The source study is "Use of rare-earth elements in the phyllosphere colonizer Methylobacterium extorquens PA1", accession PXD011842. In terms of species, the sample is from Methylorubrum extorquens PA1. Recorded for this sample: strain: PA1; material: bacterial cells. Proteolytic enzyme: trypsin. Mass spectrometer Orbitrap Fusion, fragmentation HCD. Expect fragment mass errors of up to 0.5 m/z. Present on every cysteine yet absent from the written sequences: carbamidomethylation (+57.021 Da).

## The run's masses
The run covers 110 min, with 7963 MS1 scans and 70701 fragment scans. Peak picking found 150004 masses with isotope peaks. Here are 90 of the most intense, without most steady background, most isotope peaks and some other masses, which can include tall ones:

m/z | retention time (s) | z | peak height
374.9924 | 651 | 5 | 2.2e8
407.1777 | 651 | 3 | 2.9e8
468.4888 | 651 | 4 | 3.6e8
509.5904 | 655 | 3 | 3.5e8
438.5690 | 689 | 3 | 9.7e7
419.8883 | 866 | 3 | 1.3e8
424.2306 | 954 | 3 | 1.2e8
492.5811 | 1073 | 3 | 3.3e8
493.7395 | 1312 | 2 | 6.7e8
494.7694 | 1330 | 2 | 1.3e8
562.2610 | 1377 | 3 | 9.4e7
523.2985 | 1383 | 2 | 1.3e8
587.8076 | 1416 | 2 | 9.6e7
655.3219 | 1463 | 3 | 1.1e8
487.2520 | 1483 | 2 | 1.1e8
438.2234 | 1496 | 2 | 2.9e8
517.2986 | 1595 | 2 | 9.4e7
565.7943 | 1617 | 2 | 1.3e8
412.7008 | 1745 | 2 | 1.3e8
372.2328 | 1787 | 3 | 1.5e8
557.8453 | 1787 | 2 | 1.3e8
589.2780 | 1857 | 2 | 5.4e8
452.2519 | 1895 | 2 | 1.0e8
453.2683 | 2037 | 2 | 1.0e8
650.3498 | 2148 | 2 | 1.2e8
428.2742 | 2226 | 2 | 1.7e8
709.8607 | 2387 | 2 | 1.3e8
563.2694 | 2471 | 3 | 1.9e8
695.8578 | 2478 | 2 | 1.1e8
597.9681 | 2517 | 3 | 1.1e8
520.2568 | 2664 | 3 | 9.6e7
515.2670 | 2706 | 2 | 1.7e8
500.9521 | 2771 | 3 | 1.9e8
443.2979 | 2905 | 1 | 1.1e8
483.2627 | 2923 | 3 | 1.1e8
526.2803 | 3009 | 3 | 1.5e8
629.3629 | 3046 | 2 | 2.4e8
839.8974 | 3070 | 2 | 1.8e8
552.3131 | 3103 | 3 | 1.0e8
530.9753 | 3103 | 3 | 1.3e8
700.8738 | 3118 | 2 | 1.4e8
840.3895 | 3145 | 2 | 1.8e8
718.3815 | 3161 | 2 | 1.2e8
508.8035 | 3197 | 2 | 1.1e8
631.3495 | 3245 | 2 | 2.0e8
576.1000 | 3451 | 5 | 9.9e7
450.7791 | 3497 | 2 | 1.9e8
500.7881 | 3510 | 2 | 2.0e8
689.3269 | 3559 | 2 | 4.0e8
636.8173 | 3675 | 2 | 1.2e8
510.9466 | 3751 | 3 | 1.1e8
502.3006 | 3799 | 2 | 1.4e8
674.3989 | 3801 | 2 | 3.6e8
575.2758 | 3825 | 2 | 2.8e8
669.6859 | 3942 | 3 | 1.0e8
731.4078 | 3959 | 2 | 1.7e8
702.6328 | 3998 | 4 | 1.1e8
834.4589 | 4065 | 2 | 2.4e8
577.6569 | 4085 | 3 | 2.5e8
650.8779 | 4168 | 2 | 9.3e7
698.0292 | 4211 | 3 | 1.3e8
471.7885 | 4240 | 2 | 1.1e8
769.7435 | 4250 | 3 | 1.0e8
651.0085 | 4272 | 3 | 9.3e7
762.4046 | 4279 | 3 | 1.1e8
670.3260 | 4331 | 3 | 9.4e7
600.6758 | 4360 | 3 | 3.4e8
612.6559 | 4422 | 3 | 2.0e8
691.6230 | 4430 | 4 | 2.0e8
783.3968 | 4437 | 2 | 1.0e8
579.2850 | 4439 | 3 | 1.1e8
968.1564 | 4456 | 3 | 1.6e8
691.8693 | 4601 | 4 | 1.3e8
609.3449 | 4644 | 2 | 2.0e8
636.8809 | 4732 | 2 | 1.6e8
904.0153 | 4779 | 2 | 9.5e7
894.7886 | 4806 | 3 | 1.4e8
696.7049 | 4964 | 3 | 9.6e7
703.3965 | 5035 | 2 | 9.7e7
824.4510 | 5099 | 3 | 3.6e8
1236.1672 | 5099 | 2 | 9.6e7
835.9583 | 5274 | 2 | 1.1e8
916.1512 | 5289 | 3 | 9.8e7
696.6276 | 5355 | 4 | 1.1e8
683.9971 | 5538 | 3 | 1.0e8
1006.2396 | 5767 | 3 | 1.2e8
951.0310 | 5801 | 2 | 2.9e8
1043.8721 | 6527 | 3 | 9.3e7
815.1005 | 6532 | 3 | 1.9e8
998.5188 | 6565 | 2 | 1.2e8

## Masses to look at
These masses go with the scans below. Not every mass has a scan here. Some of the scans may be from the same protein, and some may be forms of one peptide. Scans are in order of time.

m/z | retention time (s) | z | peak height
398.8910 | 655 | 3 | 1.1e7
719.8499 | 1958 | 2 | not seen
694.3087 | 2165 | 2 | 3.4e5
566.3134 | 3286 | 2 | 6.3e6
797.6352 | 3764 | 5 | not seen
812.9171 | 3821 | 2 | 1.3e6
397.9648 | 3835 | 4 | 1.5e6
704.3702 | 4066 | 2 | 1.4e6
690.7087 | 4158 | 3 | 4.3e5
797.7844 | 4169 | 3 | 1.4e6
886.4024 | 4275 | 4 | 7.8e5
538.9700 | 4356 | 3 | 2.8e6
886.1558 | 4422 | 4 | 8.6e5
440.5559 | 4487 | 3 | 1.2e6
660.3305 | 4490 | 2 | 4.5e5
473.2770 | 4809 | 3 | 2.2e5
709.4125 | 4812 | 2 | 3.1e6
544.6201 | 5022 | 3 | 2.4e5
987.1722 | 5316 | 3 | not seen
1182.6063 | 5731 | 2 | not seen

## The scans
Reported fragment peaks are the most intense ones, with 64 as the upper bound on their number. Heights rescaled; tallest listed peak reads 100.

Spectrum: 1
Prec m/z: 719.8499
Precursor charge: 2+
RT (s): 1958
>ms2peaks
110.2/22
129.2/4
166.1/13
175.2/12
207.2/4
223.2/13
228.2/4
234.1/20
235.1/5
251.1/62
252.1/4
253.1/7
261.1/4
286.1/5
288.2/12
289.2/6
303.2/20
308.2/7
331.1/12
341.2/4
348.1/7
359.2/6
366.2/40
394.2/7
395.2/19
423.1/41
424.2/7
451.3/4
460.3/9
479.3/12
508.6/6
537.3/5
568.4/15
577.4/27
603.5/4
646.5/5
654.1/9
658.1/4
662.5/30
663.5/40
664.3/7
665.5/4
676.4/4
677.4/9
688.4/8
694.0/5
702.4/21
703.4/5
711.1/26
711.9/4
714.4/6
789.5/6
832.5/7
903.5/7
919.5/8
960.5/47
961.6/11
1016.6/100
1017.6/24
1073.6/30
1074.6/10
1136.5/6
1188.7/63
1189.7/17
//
Peak identities:
175.2  y1 +R
303.2  y3 +GA
646.5  y6 +VED
832.5  y8 +SV
919.5  y9 +S
460.3  y9 2+
1016.6  y10 +P
577.4  y11 2+ +H
662.5  y13 2+ +GI
286.1  b3 +DGI
423.1  b4 +H
228.2  y2-H2O
568.4  y11-H2O 2+
676.4  b7-H2O
395.2  a4
711.1  prec-H2O 2+
110.2  H immonium
424.2  b4 13C
1017.6  y10 13C
Sequences that fit:
1) DGIHPSSVVEDGAR, 0.99

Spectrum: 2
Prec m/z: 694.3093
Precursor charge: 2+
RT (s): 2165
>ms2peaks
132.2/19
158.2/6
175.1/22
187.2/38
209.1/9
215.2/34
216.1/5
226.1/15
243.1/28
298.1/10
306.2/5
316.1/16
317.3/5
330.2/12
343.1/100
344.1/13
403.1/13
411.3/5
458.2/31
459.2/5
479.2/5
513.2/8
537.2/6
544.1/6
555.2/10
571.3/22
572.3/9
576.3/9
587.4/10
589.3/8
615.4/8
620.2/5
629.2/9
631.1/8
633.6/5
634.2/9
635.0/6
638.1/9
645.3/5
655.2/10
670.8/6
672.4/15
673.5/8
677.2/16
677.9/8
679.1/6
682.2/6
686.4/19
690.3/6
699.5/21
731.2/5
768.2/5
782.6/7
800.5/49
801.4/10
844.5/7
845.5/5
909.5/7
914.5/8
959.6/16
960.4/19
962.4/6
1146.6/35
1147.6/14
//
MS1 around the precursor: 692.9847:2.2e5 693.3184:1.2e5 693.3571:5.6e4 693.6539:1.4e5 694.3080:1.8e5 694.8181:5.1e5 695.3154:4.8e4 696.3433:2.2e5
Peak identities:
175.1  y1 +R
403.1  y4 +GNG
615.4  y6 +PD
672.4  y7 +G
844.5  y9 +GD
959.6  y10 +D
587.4  y12 2+ +TL
215.2  b2 +DV
316.1  b3 +T
158.2  y1-NH3
655.2  y7-NH3
298.1  b3-H2O
411.3  b4-H2O
187.2  a2
673.5  y7 13C
Sequences that fit:
1) DVTLDGDGPDGNGR, 0.99

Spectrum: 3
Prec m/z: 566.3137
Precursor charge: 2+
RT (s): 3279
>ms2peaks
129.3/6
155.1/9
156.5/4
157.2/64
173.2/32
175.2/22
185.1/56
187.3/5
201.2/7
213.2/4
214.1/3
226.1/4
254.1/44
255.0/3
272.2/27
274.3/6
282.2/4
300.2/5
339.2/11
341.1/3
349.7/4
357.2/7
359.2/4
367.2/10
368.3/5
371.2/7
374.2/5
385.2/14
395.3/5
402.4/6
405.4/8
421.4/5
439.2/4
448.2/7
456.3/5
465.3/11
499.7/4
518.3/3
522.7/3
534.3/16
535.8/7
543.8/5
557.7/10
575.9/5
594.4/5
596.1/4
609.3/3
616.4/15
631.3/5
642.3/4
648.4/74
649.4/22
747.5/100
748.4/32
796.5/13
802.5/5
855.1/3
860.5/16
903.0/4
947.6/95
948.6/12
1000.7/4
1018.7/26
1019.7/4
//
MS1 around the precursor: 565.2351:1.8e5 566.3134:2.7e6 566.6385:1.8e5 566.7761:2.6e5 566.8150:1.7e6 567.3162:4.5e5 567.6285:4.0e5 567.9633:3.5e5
Peak identities:
175.2  y1 +R
274.3  y2 +V
405.4  y3 +M
534.3  y4 +E
648.4  y5 +N
747.5  y6 +V
860.5  y7 +I
947.6  y8 +S
1018.7  y9 +A
185.1  b2 +IA
272.2  b3 +S
385.2  b4 +I
631.3  y5-NH3
465.3  y8-H2O 2+
1000.7  y9-H2O
254.1  b3-H2O
367.2  b4-H2O
157.2  a2 or y1-H2O
557.7  prec-H2O 2+
649.4  y5 13C
748.4  y6 13C
948.6  y8 13C
1019.7  y9 13C
Sequences that fit:
1) IASIVNEMVR, 0.99

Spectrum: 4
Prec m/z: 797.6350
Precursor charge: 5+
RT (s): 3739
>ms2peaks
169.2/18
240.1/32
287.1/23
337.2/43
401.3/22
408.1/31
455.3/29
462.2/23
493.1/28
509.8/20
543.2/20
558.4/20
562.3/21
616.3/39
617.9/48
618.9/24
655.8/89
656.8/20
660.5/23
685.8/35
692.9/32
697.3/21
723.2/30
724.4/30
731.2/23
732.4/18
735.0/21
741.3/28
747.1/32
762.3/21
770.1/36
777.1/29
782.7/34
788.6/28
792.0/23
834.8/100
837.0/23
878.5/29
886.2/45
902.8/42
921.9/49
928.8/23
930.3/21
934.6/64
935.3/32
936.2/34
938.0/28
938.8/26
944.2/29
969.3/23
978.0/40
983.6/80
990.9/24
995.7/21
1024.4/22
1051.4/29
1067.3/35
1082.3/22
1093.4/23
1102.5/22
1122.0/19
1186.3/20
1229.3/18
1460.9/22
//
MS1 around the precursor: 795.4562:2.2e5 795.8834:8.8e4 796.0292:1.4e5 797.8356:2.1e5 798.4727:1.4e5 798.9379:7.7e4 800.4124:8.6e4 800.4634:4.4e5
Peak identities: -
Sequences that fit: unknown

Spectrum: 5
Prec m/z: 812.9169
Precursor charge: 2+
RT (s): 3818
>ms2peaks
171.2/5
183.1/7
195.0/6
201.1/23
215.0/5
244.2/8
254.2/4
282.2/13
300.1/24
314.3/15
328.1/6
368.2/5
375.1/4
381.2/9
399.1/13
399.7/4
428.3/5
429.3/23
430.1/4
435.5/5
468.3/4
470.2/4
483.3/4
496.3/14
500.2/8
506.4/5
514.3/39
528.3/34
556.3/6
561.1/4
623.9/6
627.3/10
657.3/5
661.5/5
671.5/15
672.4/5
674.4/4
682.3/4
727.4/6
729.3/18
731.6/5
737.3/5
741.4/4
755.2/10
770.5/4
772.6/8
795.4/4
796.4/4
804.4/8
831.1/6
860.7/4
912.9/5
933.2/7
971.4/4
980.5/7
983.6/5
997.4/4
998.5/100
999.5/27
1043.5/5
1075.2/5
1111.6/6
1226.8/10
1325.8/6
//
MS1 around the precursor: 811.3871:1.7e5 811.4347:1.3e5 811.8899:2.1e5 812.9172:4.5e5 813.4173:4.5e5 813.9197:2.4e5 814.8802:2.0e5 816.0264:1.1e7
Peak identities:
244.2  y2 +PK
375.1  y3 +M
671.5  y7
772.6  y8 +T
998.5  y10 +PE
500.2  y10 2+
1111.6  y11 +I
1226.8  y12 +D
1325.8  y13 +V
201.1  b2 +EA
300.1  b3 +V
399.1  b4 +V
514.3  b5 +D
627.3  b6 +I
428.3  y4-H2O
429.3  y4-NH3
980.5  y10-H2O
183.1  b2-H2O
282.2  b3-H2O
381.2  b4-H2O
496.3  b5-H2O
430.1  y4-NH3 13C
672.4  y7 13C
999.5  y10 13C
Sequences that fit:
1) EAVVDIPETPAGAMPK, 0.99

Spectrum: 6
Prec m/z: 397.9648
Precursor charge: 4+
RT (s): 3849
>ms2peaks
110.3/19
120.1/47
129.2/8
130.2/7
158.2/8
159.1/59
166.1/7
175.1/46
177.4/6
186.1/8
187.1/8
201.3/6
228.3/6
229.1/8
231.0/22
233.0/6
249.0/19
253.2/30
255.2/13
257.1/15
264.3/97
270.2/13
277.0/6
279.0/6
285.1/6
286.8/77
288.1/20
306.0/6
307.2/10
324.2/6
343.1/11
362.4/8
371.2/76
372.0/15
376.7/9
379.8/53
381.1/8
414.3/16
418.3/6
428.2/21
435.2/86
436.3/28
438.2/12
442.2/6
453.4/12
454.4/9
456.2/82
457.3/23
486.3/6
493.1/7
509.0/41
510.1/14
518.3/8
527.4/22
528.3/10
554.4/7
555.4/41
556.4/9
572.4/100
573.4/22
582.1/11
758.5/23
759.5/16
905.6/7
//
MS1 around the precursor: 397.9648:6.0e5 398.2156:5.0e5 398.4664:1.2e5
Peak identities:
175.1  y1 +R
288.1  y2 +L
435.2  y3 +F
572.4  y4 +H
286.8  y4 2+
758.5  y5 +W
379.8  y5 2+
453.4  y6 2+ +F
270.2  b2 +LR
456.2  b4 +EG
555.4  b5 +V
343.1  b6 2+ +E
158.2  y1-NH3
418.3  y3-NH3
554.4  y4-H2O
253.2  b2-NH3
381.1  b3-H2O
438.2  b4-H2O
371.2  a3
428.2  a4
527.4  a5
509.0  b8 2+ or y7-H2O 2+
120.1  F immonium
159.1  W immonium
436.3  y3 13C
457.3  b4 13C
556.4  b5 13C
573.4  y4 13C
Sequences that fit:
1) LREGVEFWHFLR, 0.99

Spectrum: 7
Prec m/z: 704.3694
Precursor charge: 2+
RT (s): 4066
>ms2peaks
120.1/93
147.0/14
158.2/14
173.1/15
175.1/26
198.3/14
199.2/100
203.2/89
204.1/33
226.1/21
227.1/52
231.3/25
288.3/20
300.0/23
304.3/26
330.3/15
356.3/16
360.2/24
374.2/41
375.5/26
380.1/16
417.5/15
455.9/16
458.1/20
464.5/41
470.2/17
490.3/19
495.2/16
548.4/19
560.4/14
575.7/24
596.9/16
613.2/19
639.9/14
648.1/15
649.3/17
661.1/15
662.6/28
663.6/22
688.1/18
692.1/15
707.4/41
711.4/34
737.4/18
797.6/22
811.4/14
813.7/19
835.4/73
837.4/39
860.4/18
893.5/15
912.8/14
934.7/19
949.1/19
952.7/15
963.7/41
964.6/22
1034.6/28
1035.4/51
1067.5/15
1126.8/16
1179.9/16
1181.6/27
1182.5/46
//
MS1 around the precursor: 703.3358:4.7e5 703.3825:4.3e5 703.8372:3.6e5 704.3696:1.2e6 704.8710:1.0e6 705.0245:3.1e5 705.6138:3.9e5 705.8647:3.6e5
Peak identities:
175.1  y1 +R
304.3  y2 +E
548.4  y4 +LM
649.3  y5 +T
835.4  y7 +EG
963.7  y8 +Q
1034.6  y9 +A
1181.6  y10 +F
648.1  y11 2+ +L
227.1  b2 +LL
374.2  b3 +F
860.4  b8
158.2  y1-NH3
356.3  b3-H2O
199.2  a2
120.1  F immonium
964.6  y8 13C
Sequences that fit:
1) LLFAQEGTLMER, 0.99

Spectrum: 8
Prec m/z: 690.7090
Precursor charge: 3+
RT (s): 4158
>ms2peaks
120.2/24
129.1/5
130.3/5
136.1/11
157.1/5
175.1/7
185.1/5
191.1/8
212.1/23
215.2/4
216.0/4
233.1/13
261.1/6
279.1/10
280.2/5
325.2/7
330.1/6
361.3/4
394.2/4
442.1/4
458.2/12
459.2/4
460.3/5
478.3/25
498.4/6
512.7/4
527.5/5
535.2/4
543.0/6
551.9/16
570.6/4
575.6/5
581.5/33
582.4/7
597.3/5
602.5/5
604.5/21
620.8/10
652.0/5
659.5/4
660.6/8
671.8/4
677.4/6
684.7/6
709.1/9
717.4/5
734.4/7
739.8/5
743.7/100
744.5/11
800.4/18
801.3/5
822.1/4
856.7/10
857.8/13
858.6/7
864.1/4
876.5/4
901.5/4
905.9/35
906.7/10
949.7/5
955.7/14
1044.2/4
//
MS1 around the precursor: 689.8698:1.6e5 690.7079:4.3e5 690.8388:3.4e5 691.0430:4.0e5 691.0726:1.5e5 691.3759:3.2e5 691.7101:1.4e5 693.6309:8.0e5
Peak identities: -
Sequences that fit: no peptide assigned

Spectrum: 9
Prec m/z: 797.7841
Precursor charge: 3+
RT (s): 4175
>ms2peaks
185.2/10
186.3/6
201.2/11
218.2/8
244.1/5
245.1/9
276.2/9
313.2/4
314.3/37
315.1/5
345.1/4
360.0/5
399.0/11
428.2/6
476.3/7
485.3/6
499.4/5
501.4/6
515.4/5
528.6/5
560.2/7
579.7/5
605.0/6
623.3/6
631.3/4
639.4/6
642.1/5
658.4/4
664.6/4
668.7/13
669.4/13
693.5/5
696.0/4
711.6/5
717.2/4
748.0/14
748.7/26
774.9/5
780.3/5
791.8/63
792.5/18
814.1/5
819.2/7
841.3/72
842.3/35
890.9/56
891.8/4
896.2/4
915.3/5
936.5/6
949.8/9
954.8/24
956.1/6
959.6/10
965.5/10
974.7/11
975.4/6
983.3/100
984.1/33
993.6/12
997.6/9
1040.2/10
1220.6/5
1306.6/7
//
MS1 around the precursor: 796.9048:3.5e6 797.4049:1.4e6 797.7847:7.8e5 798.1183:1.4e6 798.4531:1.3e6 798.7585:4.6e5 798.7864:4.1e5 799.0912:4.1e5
Peak identities:
276.2  y2 +TR
658.4  y5 +RPE
748.0  y14 2+
841.3  y16 2+ +VS
890.9  y17 2+ +V
954.8  y18 2+ +Q
983.3  y19 2+ +G
185.2  b2 +LA
314.3  b3 +E
485.3  y4-NH3
792.5  b8-H2O
Sequences that fit:
1) LAEIGQVVSPGQGIVTLARPETR, 0.99

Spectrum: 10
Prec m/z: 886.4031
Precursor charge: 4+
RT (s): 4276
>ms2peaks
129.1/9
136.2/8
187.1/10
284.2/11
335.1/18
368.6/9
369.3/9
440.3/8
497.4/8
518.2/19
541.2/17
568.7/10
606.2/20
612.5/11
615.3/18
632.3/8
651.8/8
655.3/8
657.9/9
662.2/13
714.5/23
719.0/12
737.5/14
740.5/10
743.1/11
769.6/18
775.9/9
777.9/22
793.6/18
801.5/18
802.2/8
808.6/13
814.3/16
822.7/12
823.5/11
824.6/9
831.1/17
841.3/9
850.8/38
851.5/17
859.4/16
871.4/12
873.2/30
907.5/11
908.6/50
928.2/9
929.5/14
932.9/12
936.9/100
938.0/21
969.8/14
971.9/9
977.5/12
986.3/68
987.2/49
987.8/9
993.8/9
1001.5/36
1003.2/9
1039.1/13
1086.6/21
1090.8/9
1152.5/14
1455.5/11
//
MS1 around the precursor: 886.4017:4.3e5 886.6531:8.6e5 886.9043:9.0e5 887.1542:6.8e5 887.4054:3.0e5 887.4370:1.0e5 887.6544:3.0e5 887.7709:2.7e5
Peak identities:
335.1  y2 +CR
541.2  y9 2+
1152.5  y10 +A
850.8  y15 2+
908.6  y16 2+ +N[Deamidated]
936.9  y17 2+ +G
986.3  y18 2+ +V
187.1  b2 +EG
518.2  b5 +VTM
632.3  b6 +N
615.3  b6-NH3
1455.5  b16-NH3
859.4  a9
1086.6  y20 2+ or y32 3+
Sequences that fit:
1) EGVTMNPGTAGGGLETVVGN[Deamidated]GCAFLANSHVGHDCR, 0.80
2) something unlisted, 0.20

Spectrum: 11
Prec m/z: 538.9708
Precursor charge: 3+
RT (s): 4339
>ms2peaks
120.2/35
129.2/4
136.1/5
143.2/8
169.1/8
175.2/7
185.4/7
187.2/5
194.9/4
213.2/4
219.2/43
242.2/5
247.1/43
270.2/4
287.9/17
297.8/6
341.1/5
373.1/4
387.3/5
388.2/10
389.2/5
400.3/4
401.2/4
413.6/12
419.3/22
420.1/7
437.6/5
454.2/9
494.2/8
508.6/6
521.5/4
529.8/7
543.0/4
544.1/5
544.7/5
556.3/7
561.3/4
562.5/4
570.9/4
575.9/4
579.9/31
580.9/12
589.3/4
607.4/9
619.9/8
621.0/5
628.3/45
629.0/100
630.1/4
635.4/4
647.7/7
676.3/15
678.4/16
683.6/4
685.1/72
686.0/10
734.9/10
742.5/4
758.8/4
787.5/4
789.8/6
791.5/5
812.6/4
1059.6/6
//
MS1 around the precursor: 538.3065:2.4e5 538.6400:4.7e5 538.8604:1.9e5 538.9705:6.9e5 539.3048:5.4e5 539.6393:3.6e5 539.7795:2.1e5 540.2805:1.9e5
Peak identities:
175.2  y1 +R
388.2  y3 +GR
287.9  y5 2+ +AD
579.9  y11 2+
628.3  y12 2+ +P
419.3  y12 3+
685.1  y13 2+ +L
247.1  b2 +FV
556.3  y5-H2O
219.2  a2
676.3  y13-NH3 2+ or y13-H2O 2+
120.2  F immonium
Sequences that fit:
1) FVLPATALLDADGRR, 0.99

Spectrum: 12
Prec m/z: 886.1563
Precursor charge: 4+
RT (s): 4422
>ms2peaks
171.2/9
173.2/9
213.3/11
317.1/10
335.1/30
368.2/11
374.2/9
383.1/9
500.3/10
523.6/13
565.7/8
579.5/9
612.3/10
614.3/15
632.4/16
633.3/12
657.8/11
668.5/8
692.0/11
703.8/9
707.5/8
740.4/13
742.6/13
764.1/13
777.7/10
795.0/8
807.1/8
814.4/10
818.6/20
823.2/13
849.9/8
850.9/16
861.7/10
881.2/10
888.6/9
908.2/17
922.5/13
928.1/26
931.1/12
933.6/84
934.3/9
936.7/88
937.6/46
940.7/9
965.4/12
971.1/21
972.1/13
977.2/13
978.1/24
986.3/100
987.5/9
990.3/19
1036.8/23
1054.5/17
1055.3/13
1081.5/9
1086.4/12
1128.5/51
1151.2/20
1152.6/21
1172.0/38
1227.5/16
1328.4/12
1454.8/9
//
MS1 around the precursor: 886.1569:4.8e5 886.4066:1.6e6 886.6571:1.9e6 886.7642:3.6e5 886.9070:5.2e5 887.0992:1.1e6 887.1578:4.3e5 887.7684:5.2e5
Peak identities:
335.1  y2 +CR
1081.5  y9
1152.6  y10 +A
742.6  y13 2+ +AFL
850.9  y15 2+ +GC
908.2  y16 2+ +N
936.7  y17 2+ +G
986.3  y18 2+ +V
657.8  y18 3+
1328.4  y26 2+
971.1  y29 3+ +PGT
632.4  b6
500.3  b5-H2O
614.3  b6-H2O
1054.5  b12-H2O
1454.8  b16-H2O
777.7  b17-H2O 2+
1086.4  y20 2+ or y32 3+
Sequences that fit:
1) EGVTMNPGTAGGGLETVVGNGCAFLANSHVGHDCR, 0.90

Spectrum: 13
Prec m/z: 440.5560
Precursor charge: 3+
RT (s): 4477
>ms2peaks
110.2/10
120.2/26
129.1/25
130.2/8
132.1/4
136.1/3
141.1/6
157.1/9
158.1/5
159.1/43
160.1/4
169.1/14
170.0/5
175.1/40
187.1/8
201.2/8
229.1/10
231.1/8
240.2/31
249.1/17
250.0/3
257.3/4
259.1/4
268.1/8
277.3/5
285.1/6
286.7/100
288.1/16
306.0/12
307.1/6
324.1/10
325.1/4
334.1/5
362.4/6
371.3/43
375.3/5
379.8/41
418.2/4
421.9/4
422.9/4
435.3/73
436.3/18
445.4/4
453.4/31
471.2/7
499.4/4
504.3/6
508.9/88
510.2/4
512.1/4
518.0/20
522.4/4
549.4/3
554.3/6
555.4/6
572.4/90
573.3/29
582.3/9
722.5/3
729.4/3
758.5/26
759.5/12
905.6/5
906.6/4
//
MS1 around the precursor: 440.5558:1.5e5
Against scan 6, this peptide measures about 269.18 Da lighter. Recurring here: scan 6's y1, y2, y3, y4, y4 2+, y5, y5 2+ and y6 2+. Moved by the same mass: that scan's b4 to 187.1 (b2 here).
Peak identities:
175.1  y1 +R
288.1  y2 +L
435.3  y3 +F
572.4  y4 +H
286.7  y4 2+
758.5  y5 +W
379.8  y5 2+
905.6  y6 +F
453.4  y6 2+
518.0  y7 2+ +E
187.1  b2 +EG
157.1  y1-H2O
418.2  y3-NH3
555.4  y4-NH3
508.9  y7-H2O 2+
169.1  b2-H2O
268.1  b3-H2O
110.2  H immonium
120.2  F immonium
159.1  W immonium
436.3  y3 13C
759.5  y5 13C
Sequences that fit:
1) EGVEFWHFLR, 0.99

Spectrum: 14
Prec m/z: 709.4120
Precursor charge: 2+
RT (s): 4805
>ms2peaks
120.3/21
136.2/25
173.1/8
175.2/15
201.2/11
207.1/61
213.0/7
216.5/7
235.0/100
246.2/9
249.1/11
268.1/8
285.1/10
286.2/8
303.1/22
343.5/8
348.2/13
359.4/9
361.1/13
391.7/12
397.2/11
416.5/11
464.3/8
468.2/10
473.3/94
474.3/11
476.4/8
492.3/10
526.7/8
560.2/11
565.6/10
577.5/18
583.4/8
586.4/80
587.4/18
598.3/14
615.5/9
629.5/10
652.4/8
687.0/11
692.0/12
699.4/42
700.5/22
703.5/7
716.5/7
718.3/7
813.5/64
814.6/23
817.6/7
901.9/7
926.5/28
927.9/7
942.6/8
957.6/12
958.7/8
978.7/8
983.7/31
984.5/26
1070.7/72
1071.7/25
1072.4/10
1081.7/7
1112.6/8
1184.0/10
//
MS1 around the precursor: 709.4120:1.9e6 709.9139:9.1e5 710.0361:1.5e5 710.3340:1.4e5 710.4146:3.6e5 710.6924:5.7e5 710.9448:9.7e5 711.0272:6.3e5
Peak identities:
175.2  y1 +R
303.1  y2 +Q
473.3  y4 +GL
586.4  y5 +I
699.4  y6 +I
813.5  y7 +N
926.5  y8 +L
983.7  y9 +G
1070.7  y10 +S
235.0  b2 +AY
348.2  b3 +L
285.1  y2-H2O
526.7  y10-H2O 2+
207.1  a2
492.3  b5 or y9 2+
136.2  Y immonium
587.4  y5 13C
814.6  y7 13C
1071.7  y10 13C
Sequences that fit:
1) AYLSGLNIIGLQR, 0.99

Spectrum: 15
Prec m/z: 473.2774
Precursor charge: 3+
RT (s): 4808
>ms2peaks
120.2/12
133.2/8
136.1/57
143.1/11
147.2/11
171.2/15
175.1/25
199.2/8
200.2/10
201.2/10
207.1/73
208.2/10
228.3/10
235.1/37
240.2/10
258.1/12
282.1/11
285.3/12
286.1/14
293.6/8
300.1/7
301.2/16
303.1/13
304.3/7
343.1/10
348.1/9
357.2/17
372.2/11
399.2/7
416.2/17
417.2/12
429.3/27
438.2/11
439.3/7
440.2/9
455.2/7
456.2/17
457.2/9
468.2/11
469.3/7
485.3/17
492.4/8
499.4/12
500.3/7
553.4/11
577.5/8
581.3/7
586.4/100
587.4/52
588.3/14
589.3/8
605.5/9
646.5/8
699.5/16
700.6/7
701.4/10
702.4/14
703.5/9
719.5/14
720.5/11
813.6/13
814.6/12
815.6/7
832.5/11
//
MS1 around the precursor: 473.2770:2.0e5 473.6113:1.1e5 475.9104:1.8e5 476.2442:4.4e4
The same neutral mass as scan 14, in a different charge state and at about the same time. The peaks in common include that scan's b2, b3, y1, y5, y6 and y7.
Peak identities:
175.1  y1 +R
416.2  y3 +LQ
586.4  y5 +IG
293.6  y5 2+
699.5  y6 +I
813.6  y7 +N
235.1  b2 +AY
348.1  b3 +L
605.5  b6 +SGL
719.5  b7 +N
832.5  b8 +I
286.1  y2-NH3
399.2  y3-NH3
207.1  a2
303.1  y2 or b6 2+
492.4  y9 2+ or b5
136.1  Y immonium
587.4  y5 13C
700.6  y6 13C
Sequences that fit:
1) AYLSGLNIIGLQR, 0.99

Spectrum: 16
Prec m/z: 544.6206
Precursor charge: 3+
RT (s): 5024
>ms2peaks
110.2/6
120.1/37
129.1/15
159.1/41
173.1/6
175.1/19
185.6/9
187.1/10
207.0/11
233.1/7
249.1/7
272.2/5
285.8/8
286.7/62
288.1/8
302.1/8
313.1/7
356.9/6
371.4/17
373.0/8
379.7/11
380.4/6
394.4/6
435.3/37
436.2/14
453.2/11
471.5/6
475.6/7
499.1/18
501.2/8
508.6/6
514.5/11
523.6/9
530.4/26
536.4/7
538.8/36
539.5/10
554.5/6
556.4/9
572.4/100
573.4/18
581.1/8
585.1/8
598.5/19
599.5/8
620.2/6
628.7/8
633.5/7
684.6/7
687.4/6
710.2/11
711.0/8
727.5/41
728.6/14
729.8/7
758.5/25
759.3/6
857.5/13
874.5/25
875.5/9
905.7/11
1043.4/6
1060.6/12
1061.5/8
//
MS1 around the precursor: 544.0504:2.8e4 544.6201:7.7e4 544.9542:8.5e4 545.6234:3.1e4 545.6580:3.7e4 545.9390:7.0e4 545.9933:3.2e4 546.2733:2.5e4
Peak identities:
175.1  y1 +R
435.3  y3 +FL
572.4  y4 +H
286.7  y4 2+
758.5  y5 +W
379.7  y5 2+
905.7  y6 +F
453.2  y6 2+
598.5  b5
727.5  b6 +E
874.5  b7 +F
1060.6  b8 +W
554.5  y4-H2O
857.5  b7-NH3
129.1  a1
538.8  prec-H2O 3+
110.2  H immonium
120.1  F immonium
159.1  W immonium
436.2  y3 13C
573.4  y4 13C
728.6  b6 13C
759.3  y5 13C
875.5  b7 13C
1061.5  b8 13C
Sequences that fit:
1) [Carbamyl]-LREGVEFWHFLR, 0.40
2) something unlisted, 0.60

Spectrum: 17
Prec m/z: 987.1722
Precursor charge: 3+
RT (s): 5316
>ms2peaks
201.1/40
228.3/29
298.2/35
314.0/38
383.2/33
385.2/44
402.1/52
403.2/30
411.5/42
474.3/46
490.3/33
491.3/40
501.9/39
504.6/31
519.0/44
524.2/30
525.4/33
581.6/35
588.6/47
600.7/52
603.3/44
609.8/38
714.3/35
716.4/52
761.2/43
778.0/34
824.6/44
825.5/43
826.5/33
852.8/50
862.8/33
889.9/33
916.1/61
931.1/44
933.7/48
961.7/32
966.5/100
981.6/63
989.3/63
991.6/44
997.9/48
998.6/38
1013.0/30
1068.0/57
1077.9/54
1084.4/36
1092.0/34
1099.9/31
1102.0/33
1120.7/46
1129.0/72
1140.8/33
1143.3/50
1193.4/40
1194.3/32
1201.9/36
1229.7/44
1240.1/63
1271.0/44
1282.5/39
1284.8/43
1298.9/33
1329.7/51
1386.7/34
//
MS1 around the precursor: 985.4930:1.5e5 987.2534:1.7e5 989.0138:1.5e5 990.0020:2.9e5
Peak identities:
402.1  y4
824.6  y8
778.0  y15 2+
933.7  y18 2+ +VVL
1068.0  y21 2+ +GPD
490.3  b9 2+
519.0  y15 3+ or y10 2+
1193.4  y23 2+ or b11
Sequences that fit:
1) IGPFCHIGPDVVLGDGCELVSHVVVAGR, 0.90

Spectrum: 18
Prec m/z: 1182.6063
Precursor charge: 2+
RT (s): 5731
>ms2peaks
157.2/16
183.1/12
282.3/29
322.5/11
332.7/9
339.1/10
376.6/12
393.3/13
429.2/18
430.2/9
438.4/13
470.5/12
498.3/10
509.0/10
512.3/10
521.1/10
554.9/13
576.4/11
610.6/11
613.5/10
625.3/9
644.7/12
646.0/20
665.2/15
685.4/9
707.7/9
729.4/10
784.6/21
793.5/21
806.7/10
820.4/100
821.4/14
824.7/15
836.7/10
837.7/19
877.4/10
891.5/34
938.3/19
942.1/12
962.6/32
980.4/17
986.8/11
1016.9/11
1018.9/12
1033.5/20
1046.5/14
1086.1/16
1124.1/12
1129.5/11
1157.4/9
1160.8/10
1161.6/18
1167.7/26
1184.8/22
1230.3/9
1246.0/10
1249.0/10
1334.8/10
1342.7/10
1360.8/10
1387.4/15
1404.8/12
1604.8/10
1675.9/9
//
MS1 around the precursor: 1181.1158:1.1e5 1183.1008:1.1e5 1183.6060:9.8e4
Peak identities:
393.3  y3 +AFR
820.4  y7
891.5  y8 +A
962.6  y9 +A
1033.5  y10 +A
646.0  y12 2+ +QE
1404.8  y13 +N
1604.8  y15 +SI
613.5  b6
1184.8  b11-H2O
438.4  a5
157.2  a2 or y1-H2O
821.4  y7 13C
Sequences that fit:
1) AIAPLFFSINQEAAAPNTDAFR, 0.90

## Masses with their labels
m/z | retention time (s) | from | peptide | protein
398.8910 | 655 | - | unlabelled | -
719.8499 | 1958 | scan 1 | DGIHPSSVVEDGAR | lpxA
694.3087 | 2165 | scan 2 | DVTLDGDGPDGNGR | Efflux RND transporter periplasmic adaptor subunit (A0AAX3WFZ7)
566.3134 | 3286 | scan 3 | IASIVNEMVR | hpnJ
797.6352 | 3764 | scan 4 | unlabelled | -
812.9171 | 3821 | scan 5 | EAVVDIPETPAGAMPK | Efflux RND transporter periplasmic adaptor subunit (A0AAX3WFZ7)
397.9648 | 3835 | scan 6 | LREGVEFWHFLR | hpnJ
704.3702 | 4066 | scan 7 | LLFAQEGTLMER | lpxA
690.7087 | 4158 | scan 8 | unlabelled | -
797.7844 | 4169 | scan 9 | LAEIGQVVSPGQGIVTLARPETR | Efflux RND transporter periplasmic adaptor subunit (A0AAX3WFZ7)
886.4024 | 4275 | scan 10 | EGVTMNPGTAGGGLETVVGN[Deamidated]GCAFLANSHVGHDCR (uncertain) | lpxA, if the peptide is right
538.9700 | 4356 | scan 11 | FVLPATALLDADGRR | Efflux RND transporter periplasmic adaptor subunit (A0AAX3WFZ7)
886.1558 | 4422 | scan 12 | EGVTMNPGTAGGGLETVVGNGCAFLANSHVGHDCR | lpxA
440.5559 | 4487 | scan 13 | EGVEFWHFLR | hpnJ
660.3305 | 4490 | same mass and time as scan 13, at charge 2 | EGVEFWHFLR | hpnJ
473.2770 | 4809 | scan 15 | AYLSGLNIIGLQR | lpxA
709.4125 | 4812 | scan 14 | AYLSGLNIIGLQR | lpxA
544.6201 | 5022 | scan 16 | [Carbamyl]-LREGVEFWHFLR (only a guess) | hpnJ, if the peptide is right
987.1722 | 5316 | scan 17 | IGPFCHIGPDVVLGDGCELVSHVVVAGR | lpxA
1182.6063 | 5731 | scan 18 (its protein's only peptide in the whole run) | AIAPLFFSINQEAAAPNTDAFR | Sugar O-methyltransferase (A0A1S1PAL5) (rests on one peptide)

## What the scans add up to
- Scans 1, 7, 12, 14, 15 and 17: 5 peptides of Acyl-[acyl-carrier-protein]--UDP-N-acetylglucosamine O-acyltransferase (lpxA, B7KUW6, Methylorubrum extorquens). These scans cover residues 3-16, 23-50, 91-125, 189-201 and 218-229 of its 268 residues. Scan 10 may belong here too.
- Scans 2, 5, 9 and 11: 4 peptides of Efflux RND transporter periplasmic adaptor subunit (KEC54_24265, A0AAX3WFZ7, Methylorubrum extorquens). These scans cover residues 183-221, 286-300 and 336-349 of its 383 residues.
- Scans 3, 6 and 13: 3 peptides of Hopanoid biosynthesis associated radical SAM protein HpnJ (hpnJ, A0A1S1P5S0, Methylorubrum extorquens). These scans cover residues 439-448 and 457-468 of its 474 residues. Scan 16 may belong here too.